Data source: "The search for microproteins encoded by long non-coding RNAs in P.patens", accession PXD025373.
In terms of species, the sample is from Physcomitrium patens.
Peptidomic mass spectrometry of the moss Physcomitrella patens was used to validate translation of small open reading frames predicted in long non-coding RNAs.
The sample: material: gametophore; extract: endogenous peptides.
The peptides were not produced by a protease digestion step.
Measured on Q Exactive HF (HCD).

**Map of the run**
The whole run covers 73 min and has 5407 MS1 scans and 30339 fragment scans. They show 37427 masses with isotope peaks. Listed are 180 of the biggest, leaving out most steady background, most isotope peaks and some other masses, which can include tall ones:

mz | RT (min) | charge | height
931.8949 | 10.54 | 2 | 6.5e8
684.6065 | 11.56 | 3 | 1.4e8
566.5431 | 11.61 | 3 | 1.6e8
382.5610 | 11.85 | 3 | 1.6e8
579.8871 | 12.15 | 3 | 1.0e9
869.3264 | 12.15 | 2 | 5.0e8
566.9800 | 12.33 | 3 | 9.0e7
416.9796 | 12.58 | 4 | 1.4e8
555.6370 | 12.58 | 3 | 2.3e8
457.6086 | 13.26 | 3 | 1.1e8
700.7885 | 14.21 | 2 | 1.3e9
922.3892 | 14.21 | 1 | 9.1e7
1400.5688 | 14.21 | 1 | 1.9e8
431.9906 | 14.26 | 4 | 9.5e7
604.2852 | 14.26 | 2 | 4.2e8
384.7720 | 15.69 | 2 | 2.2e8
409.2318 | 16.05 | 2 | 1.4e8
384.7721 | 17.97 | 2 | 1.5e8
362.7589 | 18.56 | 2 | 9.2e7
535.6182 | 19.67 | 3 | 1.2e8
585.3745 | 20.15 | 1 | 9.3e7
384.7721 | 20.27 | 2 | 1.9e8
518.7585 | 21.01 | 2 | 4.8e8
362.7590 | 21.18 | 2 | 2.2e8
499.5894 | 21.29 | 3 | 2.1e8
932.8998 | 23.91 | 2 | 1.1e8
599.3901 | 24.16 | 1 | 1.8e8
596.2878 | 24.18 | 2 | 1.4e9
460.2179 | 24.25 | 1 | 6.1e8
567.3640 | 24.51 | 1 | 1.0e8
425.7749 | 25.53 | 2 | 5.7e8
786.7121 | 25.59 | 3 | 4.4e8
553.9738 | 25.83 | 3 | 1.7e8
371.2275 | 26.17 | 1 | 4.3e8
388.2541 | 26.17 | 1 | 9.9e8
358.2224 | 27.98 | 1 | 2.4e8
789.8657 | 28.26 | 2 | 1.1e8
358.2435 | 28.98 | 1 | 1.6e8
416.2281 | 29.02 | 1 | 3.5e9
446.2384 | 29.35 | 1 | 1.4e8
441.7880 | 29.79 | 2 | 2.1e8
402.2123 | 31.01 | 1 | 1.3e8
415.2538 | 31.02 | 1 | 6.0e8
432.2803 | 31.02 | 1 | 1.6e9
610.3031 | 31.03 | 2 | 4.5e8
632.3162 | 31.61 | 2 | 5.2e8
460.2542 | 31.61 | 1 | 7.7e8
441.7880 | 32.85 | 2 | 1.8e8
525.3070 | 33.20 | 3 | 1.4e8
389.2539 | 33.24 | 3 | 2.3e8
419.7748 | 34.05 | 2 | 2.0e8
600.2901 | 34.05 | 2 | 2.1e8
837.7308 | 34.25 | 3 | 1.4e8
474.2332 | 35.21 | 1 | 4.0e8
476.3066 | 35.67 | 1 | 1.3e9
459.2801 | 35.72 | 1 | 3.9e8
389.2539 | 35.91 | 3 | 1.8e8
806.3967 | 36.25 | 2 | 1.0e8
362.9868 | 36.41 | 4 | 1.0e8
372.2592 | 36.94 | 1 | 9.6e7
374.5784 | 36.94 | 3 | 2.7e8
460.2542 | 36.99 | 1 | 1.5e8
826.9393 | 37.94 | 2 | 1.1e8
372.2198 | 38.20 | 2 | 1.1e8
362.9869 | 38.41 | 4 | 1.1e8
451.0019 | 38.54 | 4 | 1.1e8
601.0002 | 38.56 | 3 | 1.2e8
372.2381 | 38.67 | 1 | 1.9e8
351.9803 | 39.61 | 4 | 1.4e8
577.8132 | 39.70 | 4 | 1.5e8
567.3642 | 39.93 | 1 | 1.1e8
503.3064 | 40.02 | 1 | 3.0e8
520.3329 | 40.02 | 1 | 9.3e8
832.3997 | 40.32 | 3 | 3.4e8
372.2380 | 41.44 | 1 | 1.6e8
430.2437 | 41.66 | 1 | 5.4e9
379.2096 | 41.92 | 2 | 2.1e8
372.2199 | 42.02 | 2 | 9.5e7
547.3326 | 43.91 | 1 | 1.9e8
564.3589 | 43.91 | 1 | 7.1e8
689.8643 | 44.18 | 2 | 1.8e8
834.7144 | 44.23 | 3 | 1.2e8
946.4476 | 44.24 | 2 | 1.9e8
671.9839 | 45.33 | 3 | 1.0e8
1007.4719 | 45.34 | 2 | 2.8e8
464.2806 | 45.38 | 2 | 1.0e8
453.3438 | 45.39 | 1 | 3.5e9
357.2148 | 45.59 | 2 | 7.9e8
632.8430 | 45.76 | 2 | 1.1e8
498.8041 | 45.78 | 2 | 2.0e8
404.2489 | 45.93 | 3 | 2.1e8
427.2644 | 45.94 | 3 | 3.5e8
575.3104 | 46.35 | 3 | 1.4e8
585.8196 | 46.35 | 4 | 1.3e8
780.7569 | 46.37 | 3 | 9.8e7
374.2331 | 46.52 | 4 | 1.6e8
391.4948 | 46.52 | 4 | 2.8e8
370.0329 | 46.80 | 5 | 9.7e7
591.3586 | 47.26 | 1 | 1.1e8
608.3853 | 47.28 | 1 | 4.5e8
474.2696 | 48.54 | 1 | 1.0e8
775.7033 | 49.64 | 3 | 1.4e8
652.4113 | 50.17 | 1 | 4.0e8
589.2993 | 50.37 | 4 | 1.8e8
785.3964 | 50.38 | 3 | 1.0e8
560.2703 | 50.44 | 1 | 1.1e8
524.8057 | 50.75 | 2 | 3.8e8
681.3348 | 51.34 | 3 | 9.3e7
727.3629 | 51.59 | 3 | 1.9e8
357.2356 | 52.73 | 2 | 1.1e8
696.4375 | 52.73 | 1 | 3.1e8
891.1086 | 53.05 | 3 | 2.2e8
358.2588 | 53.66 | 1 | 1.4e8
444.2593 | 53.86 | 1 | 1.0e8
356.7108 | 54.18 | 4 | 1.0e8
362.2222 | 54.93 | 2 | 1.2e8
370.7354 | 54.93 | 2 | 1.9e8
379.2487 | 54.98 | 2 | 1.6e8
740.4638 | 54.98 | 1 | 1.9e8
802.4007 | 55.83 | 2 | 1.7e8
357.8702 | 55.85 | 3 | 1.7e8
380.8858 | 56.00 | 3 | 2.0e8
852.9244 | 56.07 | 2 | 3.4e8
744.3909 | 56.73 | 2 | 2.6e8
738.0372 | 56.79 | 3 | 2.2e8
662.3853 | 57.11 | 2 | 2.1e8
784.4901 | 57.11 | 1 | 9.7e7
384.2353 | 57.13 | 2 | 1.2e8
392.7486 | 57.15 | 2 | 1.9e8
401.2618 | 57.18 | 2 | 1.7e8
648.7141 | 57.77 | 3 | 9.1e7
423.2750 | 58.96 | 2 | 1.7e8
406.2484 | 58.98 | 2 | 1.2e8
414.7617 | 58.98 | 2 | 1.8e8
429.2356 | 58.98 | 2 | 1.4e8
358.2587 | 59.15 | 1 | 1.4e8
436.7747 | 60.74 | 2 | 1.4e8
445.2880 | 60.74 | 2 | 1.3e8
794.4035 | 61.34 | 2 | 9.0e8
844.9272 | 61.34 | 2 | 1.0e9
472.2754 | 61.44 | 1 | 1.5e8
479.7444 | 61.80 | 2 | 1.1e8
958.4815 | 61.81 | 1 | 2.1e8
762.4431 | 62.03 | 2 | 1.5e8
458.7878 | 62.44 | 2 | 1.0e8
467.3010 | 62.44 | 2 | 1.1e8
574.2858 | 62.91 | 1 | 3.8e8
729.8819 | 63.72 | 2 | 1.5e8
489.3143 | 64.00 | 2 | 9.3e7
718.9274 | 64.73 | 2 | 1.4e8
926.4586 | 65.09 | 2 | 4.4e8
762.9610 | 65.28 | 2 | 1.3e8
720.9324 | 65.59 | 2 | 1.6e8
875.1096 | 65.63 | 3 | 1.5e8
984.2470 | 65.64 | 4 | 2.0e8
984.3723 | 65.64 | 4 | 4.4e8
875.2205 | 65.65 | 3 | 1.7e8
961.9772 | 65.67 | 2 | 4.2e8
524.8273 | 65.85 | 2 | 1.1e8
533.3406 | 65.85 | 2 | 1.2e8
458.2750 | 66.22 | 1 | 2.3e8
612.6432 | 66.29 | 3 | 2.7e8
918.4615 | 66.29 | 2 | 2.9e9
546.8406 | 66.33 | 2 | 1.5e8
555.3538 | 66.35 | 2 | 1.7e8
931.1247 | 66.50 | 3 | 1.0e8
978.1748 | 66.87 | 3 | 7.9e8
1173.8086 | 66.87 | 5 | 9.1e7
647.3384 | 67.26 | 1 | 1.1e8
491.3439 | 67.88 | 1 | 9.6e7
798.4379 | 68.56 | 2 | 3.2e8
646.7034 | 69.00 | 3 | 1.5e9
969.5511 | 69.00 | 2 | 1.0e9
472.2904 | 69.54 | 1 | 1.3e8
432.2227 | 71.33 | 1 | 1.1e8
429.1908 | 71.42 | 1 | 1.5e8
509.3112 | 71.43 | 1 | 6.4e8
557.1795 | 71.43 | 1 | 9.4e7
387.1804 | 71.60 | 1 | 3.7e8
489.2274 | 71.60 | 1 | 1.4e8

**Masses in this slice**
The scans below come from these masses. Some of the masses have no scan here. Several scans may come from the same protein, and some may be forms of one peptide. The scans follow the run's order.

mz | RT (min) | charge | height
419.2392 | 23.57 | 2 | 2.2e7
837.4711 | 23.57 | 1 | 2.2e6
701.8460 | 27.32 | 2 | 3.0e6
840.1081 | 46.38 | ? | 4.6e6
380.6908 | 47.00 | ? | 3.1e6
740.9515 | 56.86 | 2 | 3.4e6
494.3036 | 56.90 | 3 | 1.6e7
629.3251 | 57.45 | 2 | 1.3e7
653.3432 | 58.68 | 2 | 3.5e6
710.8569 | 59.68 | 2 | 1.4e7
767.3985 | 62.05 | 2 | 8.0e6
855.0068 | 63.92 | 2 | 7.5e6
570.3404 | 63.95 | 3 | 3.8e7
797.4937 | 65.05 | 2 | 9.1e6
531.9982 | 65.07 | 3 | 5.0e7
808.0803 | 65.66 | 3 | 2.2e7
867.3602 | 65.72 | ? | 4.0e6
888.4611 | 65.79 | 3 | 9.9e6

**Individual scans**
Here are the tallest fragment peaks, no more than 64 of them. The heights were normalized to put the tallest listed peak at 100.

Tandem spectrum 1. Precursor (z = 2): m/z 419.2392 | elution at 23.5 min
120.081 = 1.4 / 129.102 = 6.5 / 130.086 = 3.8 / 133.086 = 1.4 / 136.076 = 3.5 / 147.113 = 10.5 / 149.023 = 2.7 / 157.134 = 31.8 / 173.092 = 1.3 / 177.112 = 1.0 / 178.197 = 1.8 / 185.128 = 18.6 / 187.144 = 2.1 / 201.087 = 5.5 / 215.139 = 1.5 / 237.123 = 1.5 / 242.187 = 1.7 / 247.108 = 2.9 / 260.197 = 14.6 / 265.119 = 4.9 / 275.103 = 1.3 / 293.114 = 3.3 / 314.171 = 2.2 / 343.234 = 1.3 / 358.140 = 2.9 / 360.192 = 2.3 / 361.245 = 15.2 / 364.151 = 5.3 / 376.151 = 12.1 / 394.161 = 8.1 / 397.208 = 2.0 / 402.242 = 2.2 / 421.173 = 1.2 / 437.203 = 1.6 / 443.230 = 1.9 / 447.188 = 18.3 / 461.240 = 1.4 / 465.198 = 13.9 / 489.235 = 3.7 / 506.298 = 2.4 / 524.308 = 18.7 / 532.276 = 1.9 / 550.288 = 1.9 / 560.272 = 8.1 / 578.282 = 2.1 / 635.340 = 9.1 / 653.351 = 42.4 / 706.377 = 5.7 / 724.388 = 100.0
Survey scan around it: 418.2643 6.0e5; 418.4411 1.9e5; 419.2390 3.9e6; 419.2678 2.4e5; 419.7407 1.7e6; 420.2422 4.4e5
Peptide call: IAEYTIK - fairly confident
Explained peaks: y6 (724.388), y5 (653.351), a2 (157.134), y4 (524.308), b2 (185.128), y3 (361.245), y2 (260.197), internal AEYT (465.198), internal EYT-18 (376.151), y1 (147.113), y5-18 (635.340), internal EYT (394.161), b5-18 (560.272), y1-18 (129.102), y6-18 (706.377), internal AE (201.087), internal AEY (364.151), internal YT (265.119), y1-17 (130.086), immonium Y (136.076), internal EY (293.114), internal YT-18 (247.108), y4-18 (506.298), b3 (314.171), internal TI-28 (187.144), b5 (578.282), a5 (550.288), y2-18 (242.187), internal TI (215.139), internal YT-28 (237.123), y3-18 (343.234), internal EY-18 (275.103), internal AE-28 (173.092)

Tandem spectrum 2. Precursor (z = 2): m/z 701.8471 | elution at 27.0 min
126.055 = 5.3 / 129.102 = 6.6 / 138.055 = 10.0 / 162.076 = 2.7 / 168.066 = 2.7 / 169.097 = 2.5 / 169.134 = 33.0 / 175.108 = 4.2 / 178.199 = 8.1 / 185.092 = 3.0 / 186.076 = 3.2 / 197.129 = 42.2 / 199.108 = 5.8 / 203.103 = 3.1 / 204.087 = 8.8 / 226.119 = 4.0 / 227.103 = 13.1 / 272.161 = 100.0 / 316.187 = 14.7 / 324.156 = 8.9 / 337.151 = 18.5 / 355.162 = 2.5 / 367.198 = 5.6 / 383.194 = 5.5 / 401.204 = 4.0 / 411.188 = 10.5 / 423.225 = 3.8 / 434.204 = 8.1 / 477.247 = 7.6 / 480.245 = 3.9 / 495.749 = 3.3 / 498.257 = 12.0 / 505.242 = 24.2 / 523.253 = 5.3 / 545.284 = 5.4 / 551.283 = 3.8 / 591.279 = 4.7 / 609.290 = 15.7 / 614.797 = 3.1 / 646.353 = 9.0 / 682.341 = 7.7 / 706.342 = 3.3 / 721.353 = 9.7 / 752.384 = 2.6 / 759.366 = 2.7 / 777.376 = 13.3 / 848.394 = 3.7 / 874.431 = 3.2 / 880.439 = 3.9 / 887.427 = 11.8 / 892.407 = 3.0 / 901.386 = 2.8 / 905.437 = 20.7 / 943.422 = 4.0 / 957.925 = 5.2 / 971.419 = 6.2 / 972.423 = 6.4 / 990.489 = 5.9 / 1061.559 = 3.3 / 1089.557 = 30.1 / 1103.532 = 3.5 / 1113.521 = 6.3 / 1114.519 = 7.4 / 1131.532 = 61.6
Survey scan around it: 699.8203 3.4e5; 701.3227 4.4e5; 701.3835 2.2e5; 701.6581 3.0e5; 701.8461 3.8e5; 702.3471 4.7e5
Peptide call: EPQPAPTPSPEPVG - confident
Source protein: ENTH domain-containing protein (LOC112278694, A0A2K1L048)
Explained peaks: y3 (272.161), b11 (1131.532), internal PV (197.129), internal PV-28 (169.134), b5-18 (505.242), b9 (905.437), b3-18 (337.151), internal PTPSPE (609.290), b2 (227.103), y5 (498.257), b9-18 (887.427), internal PSPE (411.188), b7 (721.353), internal PEP (324.156), b4-18 (434.204), y7 (682.341), b11-18 M+1 (1114.519), b11-18 (1113.521), a2 (199.108), internal PAPT (367.198), y4-18 (383.194), b5 (523.253), y2 (175.108), y4 (401.204), internal PQ (226.119), y5-18 (480.245), y9 (880.439), internal PEPV (423.225), internal PAPTPS (551.283), a11 (1103.532), internal PS (185.092), internal PA (169.097), b3 (355.162)

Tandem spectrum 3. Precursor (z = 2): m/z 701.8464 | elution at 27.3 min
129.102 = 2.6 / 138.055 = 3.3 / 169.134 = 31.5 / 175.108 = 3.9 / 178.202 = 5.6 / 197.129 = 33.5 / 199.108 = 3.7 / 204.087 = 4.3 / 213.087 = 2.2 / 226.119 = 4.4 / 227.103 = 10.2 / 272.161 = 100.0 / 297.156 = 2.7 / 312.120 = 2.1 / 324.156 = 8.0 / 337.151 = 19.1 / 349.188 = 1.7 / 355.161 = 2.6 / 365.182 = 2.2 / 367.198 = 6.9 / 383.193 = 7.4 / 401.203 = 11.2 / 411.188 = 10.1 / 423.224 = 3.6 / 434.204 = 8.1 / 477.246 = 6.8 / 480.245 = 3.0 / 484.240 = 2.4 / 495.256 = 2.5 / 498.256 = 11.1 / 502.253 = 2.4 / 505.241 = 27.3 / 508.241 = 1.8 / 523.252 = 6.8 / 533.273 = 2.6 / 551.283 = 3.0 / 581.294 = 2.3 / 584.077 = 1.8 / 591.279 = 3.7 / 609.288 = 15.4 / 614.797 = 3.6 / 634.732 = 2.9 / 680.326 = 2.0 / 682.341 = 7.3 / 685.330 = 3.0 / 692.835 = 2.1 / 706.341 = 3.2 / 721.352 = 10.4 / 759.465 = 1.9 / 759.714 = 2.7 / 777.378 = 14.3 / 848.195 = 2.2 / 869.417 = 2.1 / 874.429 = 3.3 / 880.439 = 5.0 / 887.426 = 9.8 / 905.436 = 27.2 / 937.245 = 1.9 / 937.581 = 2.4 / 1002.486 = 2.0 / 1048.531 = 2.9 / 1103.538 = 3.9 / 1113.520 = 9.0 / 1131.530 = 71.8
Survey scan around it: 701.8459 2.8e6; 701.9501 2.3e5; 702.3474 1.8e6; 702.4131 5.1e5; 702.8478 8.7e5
The same precursor as scan 2 and at about the same time. Shared peaks include scan 2's b9, b11, y2, y3, y4, y5, y7 and y9.
Peptide call: EPQPAPTPSPEPVG - confident
Source protein: ENTH domain-containing protein (LOC112278694, A0A2K1L048)
Explained peaks: y3 (272.161), b11 (1131.530), internal PV (197.129), internal PV-28 (169.134), b5-18 (505.241), b9 (905.436), b3-18 (337.151), internal PTPSPE (609.288), y4 (401.203), y5 (498.256), b7 (721.352), b2 (227.103), internal PSPE (411.188), b9-18 (887.426), b11-18 (1113.520), b4-18 (434.204), internal PEP (324.156), y4-18 (383.193), y7 (682.341), internal PAPT (367.198), b5 (523.252), y9 (880.439), internal PQ (226.119), y2 (175.108), a11 (1103.538), a2 (199.108), internal PEPV (423.224), y5-18 (480.245), internal PAPTPS (551.283), y11 (1048.531), internal QPA (297.156), b3 (355.161), a5 (495.256), precursor-18^2+ (692.835), b10 (1002.486), internal PSPEP (508.241)

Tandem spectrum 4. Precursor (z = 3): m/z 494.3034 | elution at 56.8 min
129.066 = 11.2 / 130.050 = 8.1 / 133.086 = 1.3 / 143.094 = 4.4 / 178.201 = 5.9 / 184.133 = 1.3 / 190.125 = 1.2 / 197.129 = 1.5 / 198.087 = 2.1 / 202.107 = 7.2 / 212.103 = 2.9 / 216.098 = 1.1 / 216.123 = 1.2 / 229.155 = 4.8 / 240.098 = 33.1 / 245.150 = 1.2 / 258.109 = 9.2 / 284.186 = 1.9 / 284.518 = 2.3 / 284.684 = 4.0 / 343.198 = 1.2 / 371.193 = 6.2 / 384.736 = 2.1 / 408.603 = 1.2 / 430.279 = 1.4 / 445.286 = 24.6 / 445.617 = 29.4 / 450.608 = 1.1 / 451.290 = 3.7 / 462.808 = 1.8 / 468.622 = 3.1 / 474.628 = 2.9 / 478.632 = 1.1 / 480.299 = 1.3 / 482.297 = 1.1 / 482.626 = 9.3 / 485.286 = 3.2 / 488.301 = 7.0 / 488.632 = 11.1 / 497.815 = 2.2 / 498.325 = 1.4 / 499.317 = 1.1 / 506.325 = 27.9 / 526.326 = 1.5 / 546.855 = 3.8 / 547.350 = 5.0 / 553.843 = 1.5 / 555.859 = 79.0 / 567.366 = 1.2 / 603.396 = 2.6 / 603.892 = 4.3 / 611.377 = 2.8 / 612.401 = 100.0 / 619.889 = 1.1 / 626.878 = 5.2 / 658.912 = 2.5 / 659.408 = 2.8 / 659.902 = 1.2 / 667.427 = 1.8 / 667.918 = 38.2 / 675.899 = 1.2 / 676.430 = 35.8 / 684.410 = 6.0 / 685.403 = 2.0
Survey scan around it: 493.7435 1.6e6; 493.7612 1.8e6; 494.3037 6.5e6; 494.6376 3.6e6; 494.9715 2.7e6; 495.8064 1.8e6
Peptide call: (ac)-SQLVSAARRLKPL - confident
Source protein: Protein groES (LOC112290075, A9T2E1)
Explained peaks: y11^2+ (612.401), y10^2+ (555.859), y12-17^2+ (667.918), y12^2+ (676.430), b2-18 (240.098), y9^2+ (506.325), precursor-17^3+ (488.632), b2 (258.109), b1 (130.050), precursor-18^3+ (488.301), b3 (371.193), b11^2+ (626.878), y10-17^2+ (547.350), y2 (229.155), y11-17^2+ (603.892), y10-18^2+ (546.855), y12^3+ (451.290), y11-18^2+ (603.396), y9-17^2+ (497.815), y8^2+ (462.808), y12-18^2+ (667.427), y11^3+ (408.603), a3 (343.198)

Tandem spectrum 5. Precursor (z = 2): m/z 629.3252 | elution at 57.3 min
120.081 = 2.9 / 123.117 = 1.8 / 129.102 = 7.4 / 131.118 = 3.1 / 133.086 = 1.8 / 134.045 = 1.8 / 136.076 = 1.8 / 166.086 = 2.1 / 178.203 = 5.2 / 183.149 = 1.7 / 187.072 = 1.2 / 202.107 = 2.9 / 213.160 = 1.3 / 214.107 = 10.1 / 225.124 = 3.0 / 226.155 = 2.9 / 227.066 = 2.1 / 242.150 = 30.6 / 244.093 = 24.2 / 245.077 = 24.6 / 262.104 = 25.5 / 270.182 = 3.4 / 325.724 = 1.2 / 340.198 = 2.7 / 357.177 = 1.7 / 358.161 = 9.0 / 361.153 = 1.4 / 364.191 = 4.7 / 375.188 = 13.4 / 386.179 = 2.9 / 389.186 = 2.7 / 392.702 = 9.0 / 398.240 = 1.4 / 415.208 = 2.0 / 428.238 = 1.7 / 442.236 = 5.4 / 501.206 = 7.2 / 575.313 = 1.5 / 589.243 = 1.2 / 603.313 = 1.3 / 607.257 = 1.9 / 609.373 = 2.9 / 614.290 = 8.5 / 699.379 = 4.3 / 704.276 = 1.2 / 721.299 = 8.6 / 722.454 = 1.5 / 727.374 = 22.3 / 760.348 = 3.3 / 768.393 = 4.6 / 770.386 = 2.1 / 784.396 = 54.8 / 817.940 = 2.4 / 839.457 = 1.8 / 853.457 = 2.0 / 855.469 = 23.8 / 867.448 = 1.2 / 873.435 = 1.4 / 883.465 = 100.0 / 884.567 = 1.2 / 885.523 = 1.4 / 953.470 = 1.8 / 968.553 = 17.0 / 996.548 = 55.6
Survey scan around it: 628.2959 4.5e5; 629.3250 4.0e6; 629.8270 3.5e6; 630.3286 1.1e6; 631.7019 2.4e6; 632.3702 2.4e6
Peptide call: RNDDLLGVLQD - confident
Source protein: Protein groES (LOC112290075, A9T2E1)
Explained peaks: b8 (883.465), b9 (996.548), b7 (784.396), internal LQ (242.150), y2 (262.104), y2-17 (245.077), y2-18 (244.093), a8 (855.469), b6 (727.374), a9 (968.553), y3 (375.188), b7^2+ (392.702), y3-17 (358.161), b5 (614.290), b4 (501.206), b8^2+ (442.236), b6^2+ (364.191), a6 (699.379), internal LGV (270.182), b3 (386.179), y1 (134.045), y3-18 (357.177), internal GVLQ (398.240), internal VL (213.160)

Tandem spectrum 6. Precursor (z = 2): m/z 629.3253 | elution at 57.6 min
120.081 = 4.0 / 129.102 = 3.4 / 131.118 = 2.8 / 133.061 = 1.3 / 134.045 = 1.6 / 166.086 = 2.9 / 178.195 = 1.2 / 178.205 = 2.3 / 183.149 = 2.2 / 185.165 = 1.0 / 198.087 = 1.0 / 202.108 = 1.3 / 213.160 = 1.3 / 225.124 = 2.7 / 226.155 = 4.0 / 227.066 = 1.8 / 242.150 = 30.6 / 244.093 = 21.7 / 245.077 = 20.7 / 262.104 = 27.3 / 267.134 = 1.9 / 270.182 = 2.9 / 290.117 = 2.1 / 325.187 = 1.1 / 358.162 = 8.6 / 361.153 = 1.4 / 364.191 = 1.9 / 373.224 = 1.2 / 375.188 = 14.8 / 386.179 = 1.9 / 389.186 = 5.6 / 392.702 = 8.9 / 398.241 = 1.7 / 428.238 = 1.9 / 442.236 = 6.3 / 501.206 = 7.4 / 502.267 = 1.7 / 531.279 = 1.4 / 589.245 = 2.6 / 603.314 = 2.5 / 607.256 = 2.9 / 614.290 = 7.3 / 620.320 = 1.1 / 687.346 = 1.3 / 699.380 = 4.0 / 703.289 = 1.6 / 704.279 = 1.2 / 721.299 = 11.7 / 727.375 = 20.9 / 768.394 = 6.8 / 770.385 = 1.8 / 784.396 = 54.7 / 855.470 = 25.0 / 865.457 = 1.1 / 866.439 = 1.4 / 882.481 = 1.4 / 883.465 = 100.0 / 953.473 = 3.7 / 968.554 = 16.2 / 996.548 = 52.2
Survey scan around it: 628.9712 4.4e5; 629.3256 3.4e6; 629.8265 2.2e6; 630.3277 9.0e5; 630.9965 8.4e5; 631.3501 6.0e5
Same precursor as scan 5 and at about the same time. Recurring here: that scan's b7, b7^2+, b8, b8^2+, b9, y1, y2 and y3.
Peptide call: RNDDLLGVLQD - confident
Source protein: Protein groES (LOC112290075, A9T2E1)
Explained peaks: b8 (883.465), b7 (784.396), b9 (996.548), internal LQ (242.150), y2 (262.104), a8 (855.470), y2-18 (244.093), b6 (727.375), y2-17 (245.077), a9 (968.554), y3 (375.188), b7^2+ (392.702), y3-17 (358.162), b4 (501.206), b5 (614.290), b8^2+ (442.236), a6 (699.380), internal LGV (270.182), b3 (386.179), b6^2+ (364.191), internal GVLQ (398.241), y1 (134.045), b8-17 (866.439), y5 (531.279), internal VL (213.160), precursor-18^2+ (620.320), b8-18 (865.457), internal VL-28 (185.165)

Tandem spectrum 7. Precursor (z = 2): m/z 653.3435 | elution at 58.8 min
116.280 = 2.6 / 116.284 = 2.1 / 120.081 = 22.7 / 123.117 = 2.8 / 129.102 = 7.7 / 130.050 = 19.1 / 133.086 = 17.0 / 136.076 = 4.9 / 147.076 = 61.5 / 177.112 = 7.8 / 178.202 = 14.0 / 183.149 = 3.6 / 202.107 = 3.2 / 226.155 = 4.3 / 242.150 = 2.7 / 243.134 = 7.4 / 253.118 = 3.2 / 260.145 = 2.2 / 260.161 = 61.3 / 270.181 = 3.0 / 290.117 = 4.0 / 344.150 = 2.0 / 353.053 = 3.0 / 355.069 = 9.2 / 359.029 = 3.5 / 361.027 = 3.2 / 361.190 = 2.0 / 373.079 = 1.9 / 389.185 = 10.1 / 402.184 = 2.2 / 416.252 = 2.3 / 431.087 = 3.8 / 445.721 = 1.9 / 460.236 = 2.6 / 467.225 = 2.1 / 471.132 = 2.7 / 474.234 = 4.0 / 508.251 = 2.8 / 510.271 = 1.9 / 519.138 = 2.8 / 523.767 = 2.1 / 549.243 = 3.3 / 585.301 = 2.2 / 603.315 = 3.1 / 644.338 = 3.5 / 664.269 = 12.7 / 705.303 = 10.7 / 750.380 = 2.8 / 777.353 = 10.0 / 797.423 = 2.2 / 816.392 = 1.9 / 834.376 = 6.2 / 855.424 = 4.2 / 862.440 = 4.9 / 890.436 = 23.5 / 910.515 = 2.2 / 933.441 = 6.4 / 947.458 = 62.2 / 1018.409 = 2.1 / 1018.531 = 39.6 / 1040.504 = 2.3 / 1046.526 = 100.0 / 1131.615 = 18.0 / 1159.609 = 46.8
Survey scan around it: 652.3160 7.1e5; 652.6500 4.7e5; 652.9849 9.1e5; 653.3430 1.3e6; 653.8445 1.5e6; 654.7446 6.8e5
Peptide call: YRNDDLLGVLQ - confident
Source protein: Protein groES (LOC112290075, A9T2E1)
Explained peaks: b9 (1046.526), b8 (947.458), y1 (147.076), y2 (260.161), b10 (1159.609), a9 (1018.531), b7 (890.436), y1-17 (130.050), a10 (1131.615), b5 (664.269), b6 (777.353), y2-17 (243.134), a7 (862.440), immonium Y (136.076), b8^2+ (474.234), precursor-18^2+ (644.338), b4 (549.243), internal LGV (270.181), y2-18 (242.150), y4 (416.252), b9^2+ (523.767), b7^2+ (445.721)

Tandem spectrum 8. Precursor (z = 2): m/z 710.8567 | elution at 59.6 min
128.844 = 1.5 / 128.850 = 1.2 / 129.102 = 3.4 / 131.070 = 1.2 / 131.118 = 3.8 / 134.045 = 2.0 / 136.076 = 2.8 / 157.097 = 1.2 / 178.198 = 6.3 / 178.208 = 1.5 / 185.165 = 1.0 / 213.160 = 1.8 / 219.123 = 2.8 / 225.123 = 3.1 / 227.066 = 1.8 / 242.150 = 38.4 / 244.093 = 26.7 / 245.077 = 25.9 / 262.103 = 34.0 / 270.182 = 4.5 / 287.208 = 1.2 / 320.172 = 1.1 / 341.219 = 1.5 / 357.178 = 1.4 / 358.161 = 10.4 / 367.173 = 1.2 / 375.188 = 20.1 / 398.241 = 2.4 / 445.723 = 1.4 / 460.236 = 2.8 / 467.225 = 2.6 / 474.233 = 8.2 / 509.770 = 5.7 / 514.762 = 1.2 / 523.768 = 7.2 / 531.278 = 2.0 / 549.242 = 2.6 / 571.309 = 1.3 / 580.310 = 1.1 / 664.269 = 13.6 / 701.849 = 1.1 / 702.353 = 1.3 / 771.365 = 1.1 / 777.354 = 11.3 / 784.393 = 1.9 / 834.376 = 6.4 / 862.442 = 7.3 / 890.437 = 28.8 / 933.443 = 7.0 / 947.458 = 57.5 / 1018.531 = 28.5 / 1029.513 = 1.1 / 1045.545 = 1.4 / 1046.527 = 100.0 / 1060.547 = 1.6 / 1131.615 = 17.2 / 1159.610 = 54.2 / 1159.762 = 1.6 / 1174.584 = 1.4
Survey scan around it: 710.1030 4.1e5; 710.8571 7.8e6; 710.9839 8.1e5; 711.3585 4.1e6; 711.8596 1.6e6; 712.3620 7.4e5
Relative to scan 7, this peptide measures about 115.03 Da heavier. Recurring here: that scan's b6, b7, b7^2+, b8, b8^2+, b9, b9^2+ and b10. Shifted by that mass: that scan's y1 to 262.103 (y2 here), y2 to 375.188 (y3 here), y4 to 531.278 (y5 here).
Peptide call: YRNDDLLGVLQD - confident
Source protein: Protein groES (LOC112290075, A9T2E1)
Explained peaks: b9 (1046.527), b8 (947.458), b10 (1159.610), internal LQ (242.150), y2 (262.103), b7 (890.437), a9 (1018.531), y2-18 (244.093), y2-17 (245.077), y3 (375.188), a10 (1131.615), b5 (664.269), b6 (777.354), y3-17 (358.161), b8^2+ (474.233), a7 (862.442), b9^2+ (523.768), internal LGV (270.182), internal GV-28 (129.102), immonium Y (136.076), b4 (549.242), internal GVLQ (398.241), y1 (134.045), y5 (531.278), internal VL (213.160), internal VLQ (341.219), b7^2+ (445.723), y3-18 (357.178), precursor-18^2+ M+1 (702.353), b10-18^2+ (571.309), b9-18^2+ (514.762), internal GV (157.097), b2 (320.172), precursor-18^2+ (701.849), b10^2+ (580.310), internal VL-28 (185.165)

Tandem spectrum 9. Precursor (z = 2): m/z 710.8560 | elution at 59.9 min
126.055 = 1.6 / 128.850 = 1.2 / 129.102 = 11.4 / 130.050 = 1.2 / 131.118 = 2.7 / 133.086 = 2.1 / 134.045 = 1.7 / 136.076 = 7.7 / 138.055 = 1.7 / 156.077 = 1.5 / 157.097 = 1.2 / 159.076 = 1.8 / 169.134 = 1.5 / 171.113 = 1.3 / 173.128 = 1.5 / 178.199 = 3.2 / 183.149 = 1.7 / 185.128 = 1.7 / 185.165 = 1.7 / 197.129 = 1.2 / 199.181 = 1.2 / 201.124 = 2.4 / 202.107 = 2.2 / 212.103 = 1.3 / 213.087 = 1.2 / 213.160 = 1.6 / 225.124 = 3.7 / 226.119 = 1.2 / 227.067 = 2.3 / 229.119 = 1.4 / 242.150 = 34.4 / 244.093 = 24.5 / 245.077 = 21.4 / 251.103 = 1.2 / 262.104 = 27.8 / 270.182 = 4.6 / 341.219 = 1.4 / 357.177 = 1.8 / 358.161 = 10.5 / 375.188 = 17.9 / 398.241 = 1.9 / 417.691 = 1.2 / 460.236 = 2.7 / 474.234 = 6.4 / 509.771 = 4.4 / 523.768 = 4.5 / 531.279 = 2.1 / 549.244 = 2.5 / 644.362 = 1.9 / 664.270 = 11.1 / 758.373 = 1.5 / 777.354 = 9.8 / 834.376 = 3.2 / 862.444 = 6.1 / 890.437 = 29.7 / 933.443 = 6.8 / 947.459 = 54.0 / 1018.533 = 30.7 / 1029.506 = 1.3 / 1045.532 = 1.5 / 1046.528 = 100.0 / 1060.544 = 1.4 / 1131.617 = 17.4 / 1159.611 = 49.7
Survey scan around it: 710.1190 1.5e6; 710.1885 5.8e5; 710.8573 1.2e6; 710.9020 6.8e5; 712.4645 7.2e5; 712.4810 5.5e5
Same precursor as scan 8 and at about the same time. Shared peaks include that scan's b8^2+, b9, b9^2+, b10, y1, y2, y3 and y5.
Peptide call: YRNDDLLGVLQD - confident
Source protein: Protein groES (LOC112290075, A9T2E1)
Explained peaks: b9 (1046.528), b8 (947.459), b10 (1159.611), internal LQ (242.150), a9 (1018.533), b7 (890.437), y2 (262.104), y2-18 (244.093), y2-17 (245.077), y3 (375.188), a10 (1131.617), internal GV-28 (129.102), b5 (664.270), y3-17 (358.161), b6 (777.354), immonium Y (136.076), b8^2+ (474.234), a7 (862.444), internal LGV (270.182), b9^2+ (523.768), b4 (549.244), internal DL-28 (201.124), y5 (531.279), internal GVLQ (398.241), y6 (644.362), y3-18 (357.177), y1 (134.045), internal VL-28 (185.165), internal VL (213.160), internal VLQ (341.219), internal DL (229.119), internal LG (171.113), b9-17 (1029.506), internal GV (157.097)

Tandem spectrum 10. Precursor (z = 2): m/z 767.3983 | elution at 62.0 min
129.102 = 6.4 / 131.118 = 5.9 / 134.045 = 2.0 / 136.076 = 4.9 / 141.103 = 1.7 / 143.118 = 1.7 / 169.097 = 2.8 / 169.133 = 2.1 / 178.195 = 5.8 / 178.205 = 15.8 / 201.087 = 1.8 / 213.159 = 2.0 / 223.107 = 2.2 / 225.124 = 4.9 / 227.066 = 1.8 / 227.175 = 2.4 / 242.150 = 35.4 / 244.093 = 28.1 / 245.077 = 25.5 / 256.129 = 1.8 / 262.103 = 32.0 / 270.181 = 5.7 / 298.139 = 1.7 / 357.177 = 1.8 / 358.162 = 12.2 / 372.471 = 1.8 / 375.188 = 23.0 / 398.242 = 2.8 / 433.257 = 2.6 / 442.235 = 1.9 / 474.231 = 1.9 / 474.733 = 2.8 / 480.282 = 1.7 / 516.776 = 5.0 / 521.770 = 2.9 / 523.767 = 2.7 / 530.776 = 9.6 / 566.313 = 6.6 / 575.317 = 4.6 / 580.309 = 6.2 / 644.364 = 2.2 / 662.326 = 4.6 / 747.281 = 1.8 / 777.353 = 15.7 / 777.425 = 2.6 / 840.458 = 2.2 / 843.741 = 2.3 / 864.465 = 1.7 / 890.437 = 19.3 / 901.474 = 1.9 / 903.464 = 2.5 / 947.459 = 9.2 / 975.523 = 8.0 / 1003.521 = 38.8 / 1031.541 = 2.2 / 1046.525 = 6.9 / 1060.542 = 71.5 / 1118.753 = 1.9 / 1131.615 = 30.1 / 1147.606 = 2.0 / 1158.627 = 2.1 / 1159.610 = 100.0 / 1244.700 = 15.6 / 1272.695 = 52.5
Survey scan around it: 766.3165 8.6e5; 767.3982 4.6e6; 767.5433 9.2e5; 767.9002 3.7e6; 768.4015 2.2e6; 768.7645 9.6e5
Against scan 8, the neutral mass is about 113.08 Da heavier. The peaks in common include that scan's y1, y2 and y3. Shifted by that mass: that scan's b2 to 433.257 (b3 here), b4 to 662.326 (b5 here), b5 to 777.353 (b6 here), b6 to 890.437 (b7 here), b7 to 1003.521 (b8 here).
Peptide call: LYRNDDLLGVLQD - confident
Source protein: Protein groES (LOC112290075, A9T2E1)
Explained peaks: b10 (1159.610), b9 (1060.542), b11 (1272.695), b8 (1003.521), internal LQ (242.150), y2 (262.103), a10 (1131.615), y2-18 (244.093), y2-17 (245.077), y3 (375.188), b7 (890.437), b6 (777.353), a11 (1244.700), y3-17 (358.162), b9^2+ (530.776), a8 (975.523), b10^2+ (580.309), internal LGV (270.181), immonium Y (136.076), b5 (662.326), b9-18^2+ (521.770), internal GVLQ (398.242), b3 (433.257), internal LL (227.175), y6 (644.364), y1 (134.045), internal VL (213.159), y3-18 (357.177)

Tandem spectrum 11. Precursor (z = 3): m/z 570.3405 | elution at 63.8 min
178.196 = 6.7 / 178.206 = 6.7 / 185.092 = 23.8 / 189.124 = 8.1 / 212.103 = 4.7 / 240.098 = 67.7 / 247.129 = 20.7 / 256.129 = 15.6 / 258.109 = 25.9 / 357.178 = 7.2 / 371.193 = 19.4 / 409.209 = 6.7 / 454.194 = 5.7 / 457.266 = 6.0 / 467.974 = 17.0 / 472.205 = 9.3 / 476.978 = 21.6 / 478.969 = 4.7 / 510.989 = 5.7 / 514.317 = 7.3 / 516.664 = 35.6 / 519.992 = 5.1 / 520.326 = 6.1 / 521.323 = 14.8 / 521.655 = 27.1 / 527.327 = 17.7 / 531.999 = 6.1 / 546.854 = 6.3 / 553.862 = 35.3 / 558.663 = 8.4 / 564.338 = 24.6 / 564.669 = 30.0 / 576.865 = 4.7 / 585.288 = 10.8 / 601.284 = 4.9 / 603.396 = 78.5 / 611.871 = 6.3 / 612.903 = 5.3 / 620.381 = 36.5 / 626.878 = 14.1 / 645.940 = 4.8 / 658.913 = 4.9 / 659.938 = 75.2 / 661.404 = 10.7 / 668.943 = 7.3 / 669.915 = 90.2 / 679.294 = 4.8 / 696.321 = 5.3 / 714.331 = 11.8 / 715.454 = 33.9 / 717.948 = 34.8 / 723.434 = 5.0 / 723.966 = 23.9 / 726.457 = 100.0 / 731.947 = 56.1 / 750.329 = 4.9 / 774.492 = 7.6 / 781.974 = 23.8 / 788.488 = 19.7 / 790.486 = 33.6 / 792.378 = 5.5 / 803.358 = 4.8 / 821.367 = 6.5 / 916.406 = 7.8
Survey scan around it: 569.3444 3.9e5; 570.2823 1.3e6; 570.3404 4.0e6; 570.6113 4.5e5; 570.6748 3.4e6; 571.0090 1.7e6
Relative to scan 4, the neutral mass is about 228.11 Da heavier. Shared peaks include that scan's b2, b3 and b11^2+. Shifted by that mass, divided by the ion's charge: that scan's y2 to 457.266 (y4 here), y8^2+ to 576.865 (y10^2+ here), y9^2+ to 620.381 (y11^2+ here), y10^2+ to 669.915 (y12^2+ here), y11^2+ to 726.457 (y13^2+ here).
Peptide call: (ac)-SQLVSAARRLKPLLD - confident
Source protein: Protein groES (LOC112290075, A9T2E1)
Explained peaks: y13^2+ (726.457), y12^2+ (669.915), b2-18 (240.098), b13^2+ (731.947), y11^2+ (620.381), y13-17^2+ (717.948), y14^2+ (790.486), precursor-17^3+ (564.669), b2 (258.109), precursor-18^3+ (564.338), y14-17^2+ (781.974), y2 (247.129), b14^2+ (788.488), b3 (371.193), y14^3+ (527.327), b11^2+ (626.878), y12-17^2+ (661.404), y11-17^2+ (611.871), y4 (457.266), b13-17^2+ (723.434), y10^2+ (576.865)

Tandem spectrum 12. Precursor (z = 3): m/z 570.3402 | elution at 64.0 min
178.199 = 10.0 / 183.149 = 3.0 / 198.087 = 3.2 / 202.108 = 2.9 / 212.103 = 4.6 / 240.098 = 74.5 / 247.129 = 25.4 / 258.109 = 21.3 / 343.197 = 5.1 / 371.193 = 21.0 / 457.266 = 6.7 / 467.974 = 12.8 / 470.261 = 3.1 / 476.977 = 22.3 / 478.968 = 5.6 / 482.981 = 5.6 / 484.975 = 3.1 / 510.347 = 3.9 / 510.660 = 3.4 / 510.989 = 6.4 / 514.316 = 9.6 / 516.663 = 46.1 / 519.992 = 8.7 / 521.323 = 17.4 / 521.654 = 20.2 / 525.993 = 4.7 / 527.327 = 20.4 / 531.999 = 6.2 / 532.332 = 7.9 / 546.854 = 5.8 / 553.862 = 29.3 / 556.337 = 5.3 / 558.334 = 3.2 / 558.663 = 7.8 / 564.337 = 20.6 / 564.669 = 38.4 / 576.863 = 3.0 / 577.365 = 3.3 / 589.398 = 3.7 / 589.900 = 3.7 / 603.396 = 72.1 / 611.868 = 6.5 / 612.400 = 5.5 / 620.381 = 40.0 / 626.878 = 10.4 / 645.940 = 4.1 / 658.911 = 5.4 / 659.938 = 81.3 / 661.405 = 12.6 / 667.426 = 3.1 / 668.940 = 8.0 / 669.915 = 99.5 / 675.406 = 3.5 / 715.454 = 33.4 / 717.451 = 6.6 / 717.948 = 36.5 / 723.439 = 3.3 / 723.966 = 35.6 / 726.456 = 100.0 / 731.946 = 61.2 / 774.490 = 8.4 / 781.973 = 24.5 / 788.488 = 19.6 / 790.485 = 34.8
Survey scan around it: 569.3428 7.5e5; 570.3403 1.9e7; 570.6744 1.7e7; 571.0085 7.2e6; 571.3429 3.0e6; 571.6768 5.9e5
Same precursor as scan 11 and at about the same time. The peaks in common include that scan's y2, y4, y10^2+, y11^2+, y12^2+, y13^2+, y14^2+ and y14^3+.
Peptide call: (ac)-SQLVSAARRLKPLLD - confident
Source protein: Protein groES (LOC112290075, A9T2E1)
Explained peaks: y13^2+ (726.456), y12^2+ (669.915), b2-18 (240.098), b13^2+ (731.946), y11^2+ (620.381), precursor-17^3+ (564.669), y13-17^2+ (717.948), y14^2+ (790.485), y2 (247.129), y14-17^2+ (781.973), b2 (258.109), b3 (371.193), precursor-18^3+ (564.337), y14^3+ (527.327), b14^2+ (788.488), y12-17^2+ (661.405), b11^2+ (626.878), y4 (457.266), y13-18^2+ (717.451), y11-17^2+ (611.868), a3 (343.197), b12^2+ (675.406), y10^2+ M+1 (577.365), b13-17^2+ (723.439), b4 (470.261), y10^2+ (576.863)

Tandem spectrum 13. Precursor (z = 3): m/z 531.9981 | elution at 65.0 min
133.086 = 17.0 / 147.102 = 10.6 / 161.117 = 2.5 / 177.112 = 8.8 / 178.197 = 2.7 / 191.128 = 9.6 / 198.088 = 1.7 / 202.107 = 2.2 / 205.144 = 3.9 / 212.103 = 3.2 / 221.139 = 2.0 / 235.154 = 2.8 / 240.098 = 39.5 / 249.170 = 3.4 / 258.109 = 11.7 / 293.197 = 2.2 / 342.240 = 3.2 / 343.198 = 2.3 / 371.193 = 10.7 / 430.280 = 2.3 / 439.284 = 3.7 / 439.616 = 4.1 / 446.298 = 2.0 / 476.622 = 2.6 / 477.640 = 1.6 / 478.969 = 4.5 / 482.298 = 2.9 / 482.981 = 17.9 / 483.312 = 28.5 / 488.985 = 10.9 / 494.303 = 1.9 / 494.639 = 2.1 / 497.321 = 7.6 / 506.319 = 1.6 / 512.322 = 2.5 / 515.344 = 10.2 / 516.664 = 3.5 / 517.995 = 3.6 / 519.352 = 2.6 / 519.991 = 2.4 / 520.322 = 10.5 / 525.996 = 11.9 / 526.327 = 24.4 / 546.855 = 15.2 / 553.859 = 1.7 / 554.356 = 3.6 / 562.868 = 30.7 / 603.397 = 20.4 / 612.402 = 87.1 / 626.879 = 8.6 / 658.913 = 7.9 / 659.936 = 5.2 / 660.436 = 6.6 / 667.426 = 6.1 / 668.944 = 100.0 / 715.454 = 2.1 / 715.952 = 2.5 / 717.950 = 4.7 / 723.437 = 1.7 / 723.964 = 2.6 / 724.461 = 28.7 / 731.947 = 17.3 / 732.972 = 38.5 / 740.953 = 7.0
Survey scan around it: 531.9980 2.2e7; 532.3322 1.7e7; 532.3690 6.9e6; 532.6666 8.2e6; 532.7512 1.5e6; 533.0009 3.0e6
Relative to scan 4, the neutral mass is about 113.08 Da heavier. Shared peaks include scan 4's b2, b3 and b11^2+. Moved by the same mass, divided by the ion's charge: that scan's y2 to 342.240 (y3 here), y8^2+ to 519.352 (y9^2+ here), y9^2+ to 562.868 (y10^2+ here), y10^2+ to 612.402 (y11^2+ here), y11^2+ to 668.944 (y12^2+ here).
Peptide call: (ac)-SQLVSAARRLKPLL - confident
Source protein: Protein groES (LOC112290075, A9T2E1)
Explained peaks: y12^2+ (668.944), y11^2+ (612.402), b2-18 (240.098), y13^2+ (732.972), y10^2+ (562.868), y13-17^2+ (724.461), precursor-17^3+ (526.327), y11-18^2+ (603.397), b13^2+ (731.947), precursor-18^3+ (525.996), b2 (258.109), y13^3+ (488.985), b3 (371.193), b11^2+ (626.879), y12-17^2+ (660.436), y12-18^2+ (659.936), y10-17^2+ (554.356), y3 (342.240), y13-18^2+ (723.964), y9^2+ (519.352), a3 (343.198), y12^3+ (446.298), b13-17^2+ (723.437), y10-18^2+ (553.859)

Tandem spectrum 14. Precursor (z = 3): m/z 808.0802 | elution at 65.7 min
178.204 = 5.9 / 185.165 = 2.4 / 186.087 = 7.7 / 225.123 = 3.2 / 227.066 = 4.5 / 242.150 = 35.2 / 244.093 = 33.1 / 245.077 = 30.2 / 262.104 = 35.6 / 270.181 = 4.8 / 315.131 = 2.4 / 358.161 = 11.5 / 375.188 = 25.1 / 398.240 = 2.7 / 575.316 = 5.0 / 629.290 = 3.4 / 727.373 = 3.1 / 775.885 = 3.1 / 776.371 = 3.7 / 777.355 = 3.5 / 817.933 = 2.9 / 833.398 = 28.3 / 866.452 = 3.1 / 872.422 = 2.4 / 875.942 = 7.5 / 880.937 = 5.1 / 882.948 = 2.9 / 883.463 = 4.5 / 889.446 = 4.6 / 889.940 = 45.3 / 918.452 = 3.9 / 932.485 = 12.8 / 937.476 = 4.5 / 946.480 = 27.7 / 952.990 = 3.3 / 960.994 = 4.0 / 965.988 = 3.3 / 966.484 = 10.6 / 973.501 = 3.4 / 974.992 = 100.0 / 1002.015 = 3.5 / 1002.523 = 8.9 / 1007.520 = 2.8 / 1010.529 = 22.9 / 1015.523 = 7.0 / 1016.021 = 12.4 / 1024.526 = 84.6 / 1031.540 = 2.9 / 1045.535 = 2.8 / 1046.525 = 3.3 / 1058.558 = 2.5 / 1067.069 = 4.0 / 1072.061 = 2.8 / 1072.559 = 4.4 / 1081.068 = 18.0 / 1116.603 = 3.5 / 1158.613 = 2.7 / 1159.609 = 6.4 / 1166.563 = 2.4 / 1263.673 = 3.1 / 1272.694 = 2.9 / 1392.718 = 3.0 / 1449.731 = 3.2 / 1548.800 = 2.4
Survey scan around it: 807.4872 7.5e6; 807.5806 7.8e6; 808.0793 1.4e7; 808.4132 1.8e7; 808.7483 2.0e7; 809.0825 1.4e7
Compared with scan 10, this peptide measures about 888.44 Da heavier. The peaks in common include scan 10's y2 and y3. Moved by the same mass, divided by the ion's charge: that scan's b9^2+ to 974.992 (b17^2+ here), b10^2+ to 1024.526 (b18^2+ here).
Peptide call: GQEGKEFLLYRNDDLLGVLQD - confident
Source protein: Protein groES (LOC112290075, A9T2E1)
Explained peaks: b17^2+ (974.992), b18^2+ (1024.526), b15^2+ (889.940), y2 (262.104), internal LQ (242.150), y2-18 (244.093), y2-17 (245.077), b14^2+ (833.398), b16^2+ (946.480), y3 (375.188), b19^2+ (1081.068), b18-17^2+ (1016.021), y3-17 (358.161), b17-17^2+ (966.484), b9 (1002.523), b2 (186.087), b18-18^2+ (1015.523), b15-18^2+ (880.937), internal LGV (270.181), b8 (889.446), b16-18^2+ (937.476), b19-17^2+ (1072.559), b6 (629.290), y16-18^2+ (952.990), b17-18^2+ (965.988), b13^2+ (775.885), b19-18^2+ (1072.061), internal GVLQ (398.240), b8-17 (872.422), b3 (315.131)

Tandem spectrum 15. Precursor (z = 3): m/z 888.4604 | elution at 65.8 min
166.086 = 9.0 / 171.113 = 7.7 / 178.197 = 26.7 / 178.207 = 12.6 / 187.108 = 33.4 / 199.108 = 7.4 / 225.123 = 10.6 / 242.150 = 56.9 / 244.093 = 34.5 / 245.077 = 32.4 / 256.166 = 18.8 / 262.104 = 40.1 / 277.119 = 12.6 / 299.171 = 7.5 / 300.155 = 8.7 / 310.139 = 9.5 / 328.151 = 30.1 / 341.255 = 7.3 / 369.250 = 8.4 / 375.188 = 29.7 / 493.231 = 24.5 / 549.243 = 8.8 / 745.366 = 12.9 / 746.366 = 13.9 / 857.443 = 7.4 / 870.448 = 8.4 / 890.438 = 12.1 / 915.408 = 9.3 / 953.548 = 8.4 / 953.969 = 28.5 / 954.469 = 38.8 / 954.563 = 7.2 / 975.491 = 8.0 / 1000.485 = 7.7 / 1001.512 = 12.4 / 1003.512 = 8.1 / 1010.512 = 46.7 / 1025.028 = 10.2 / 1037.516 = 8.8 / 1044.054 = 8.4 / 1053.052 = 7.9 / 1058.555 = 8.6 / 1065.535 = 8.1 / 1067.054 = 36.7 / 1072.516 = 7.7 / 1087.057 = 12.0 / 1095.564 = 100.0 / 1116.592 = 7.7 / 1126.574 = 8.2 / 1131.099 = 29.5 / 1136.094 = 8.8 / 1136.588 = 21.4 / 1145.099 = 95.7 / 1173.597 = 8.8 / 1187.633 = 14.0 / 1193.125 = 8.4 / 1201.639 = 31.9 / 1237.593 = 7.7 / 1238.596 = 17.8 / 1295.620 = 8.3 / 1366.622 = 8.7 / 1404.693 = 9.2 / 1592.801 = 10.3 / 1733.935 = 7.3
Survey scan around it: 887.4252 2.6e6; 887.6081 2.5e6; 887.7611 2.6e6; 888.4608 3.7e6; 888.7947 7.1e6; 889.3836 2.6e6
Relative to scan 14, this peptide measures about 241.14 Da heavier. Recurring here: scan 14's y2 and y3. Moved by the same mass, divided by the ion's charge: that scan's b14^2+ to 953.969 (b16^2+ here), b15^2+ to 1010.512 (b17^2+ here), b16^2+ to 1067.054 (b18^2+ here), b17^2+ to 1095.564 (b19^2+ here), b18^2+ to 1145.099 (b20^2+ here).
Peptide call: LQGQEGKEFLLYRNDDLLGVLQD - fairly confident
Source protein: Protein groES (LOC112290075, A9T2E1)
Explained peaks: b19^2+ (1095.564), b20^2+ (1145.099), b2 (242.150), b17^2+ (1010.512), y2 (262.104), b16^2+ M+1 (954.469), b18^2+ (1067.054), y2-18 (244.093), y2-17 (245.077), b21^2+ (1201.639), y3 (375.188), b16^2+ (953.969), b20-17^2+ (1136.588), internal EF (277.119), b17-18^2+ (1001.512), b19-17^2+ (1087.057), b2-17 (225.123), internal YRND (549.243), b20-18^2+ (1136.094), b21-17^2+ (1193.125), internal LG (171.113), b3 (299.171)

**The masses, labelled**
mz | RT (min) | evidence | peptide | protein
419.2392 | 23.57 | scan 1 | IAEYTIK | -
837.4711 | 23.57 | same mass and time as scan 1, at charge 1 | IAEYTIK | -
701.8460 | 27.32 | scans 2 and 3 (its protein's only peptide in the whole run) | EPQPAPTPSPEPVG | ENTH domain-containing protein (A0A2K1L048) (rests on one peptide)
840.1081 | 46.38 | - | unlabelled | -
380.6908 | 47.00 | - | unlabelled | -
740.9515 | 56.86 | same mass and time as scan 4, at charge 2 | (ac)-SQLVSAARRLKPL | Protein groES (A9T2E1)
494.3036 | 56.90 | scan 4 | (ac)-SQLVSAARRLKPL | Protein groES (A9T2E1)
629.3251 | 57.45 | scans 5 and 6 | RNDDLLGVLQD | Protein groES (A9T2E1)
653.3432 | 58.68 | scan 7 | YRNDDLLGVLQ | Protein groES (A9T2E1)
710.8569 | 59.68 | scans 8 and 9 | YRNDDLLGVLQD | Protein groES (A9T2E1)
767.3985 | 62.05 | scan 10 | LYRNDDLLGVLQD | Protein groES (A9T2E1)
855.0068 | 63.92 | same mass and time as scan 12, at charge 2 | (ac)-SQLVSAARRLKPLLD | Protein groES (A9T2E1)
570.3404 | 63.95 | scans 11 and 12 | (ac)-SQLVSAARRLKPLLD | Protein groES (A9T2E1)
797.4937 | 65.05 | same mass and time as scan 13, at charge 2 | (ac)-SQLVSAARRLKPLL | Protein groES (A9T2E1)
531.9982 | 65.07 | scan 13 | (ac)-SQLVSAARRLKPLL | Protein groES (A9T2E1)
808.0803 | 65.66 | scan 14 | GQEGKEFLLYRNDDLLGVLQD | Protein groES (A9T2E1)
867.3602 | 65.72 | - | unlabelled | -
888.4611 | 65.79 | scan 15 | LQGQEGKEFLLYRNDDLLGVLQD | Protein groES (A9T2E1)

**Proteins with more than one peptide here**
- Scans 4, 5, 6, 7, 8, 9, 10, 11, 12, 13, 14 and 15: 9 peptides of Protein groES (LOC112290075, A9T2E1). These scans cover residues 2-16 and 84-106 of its 106 residues.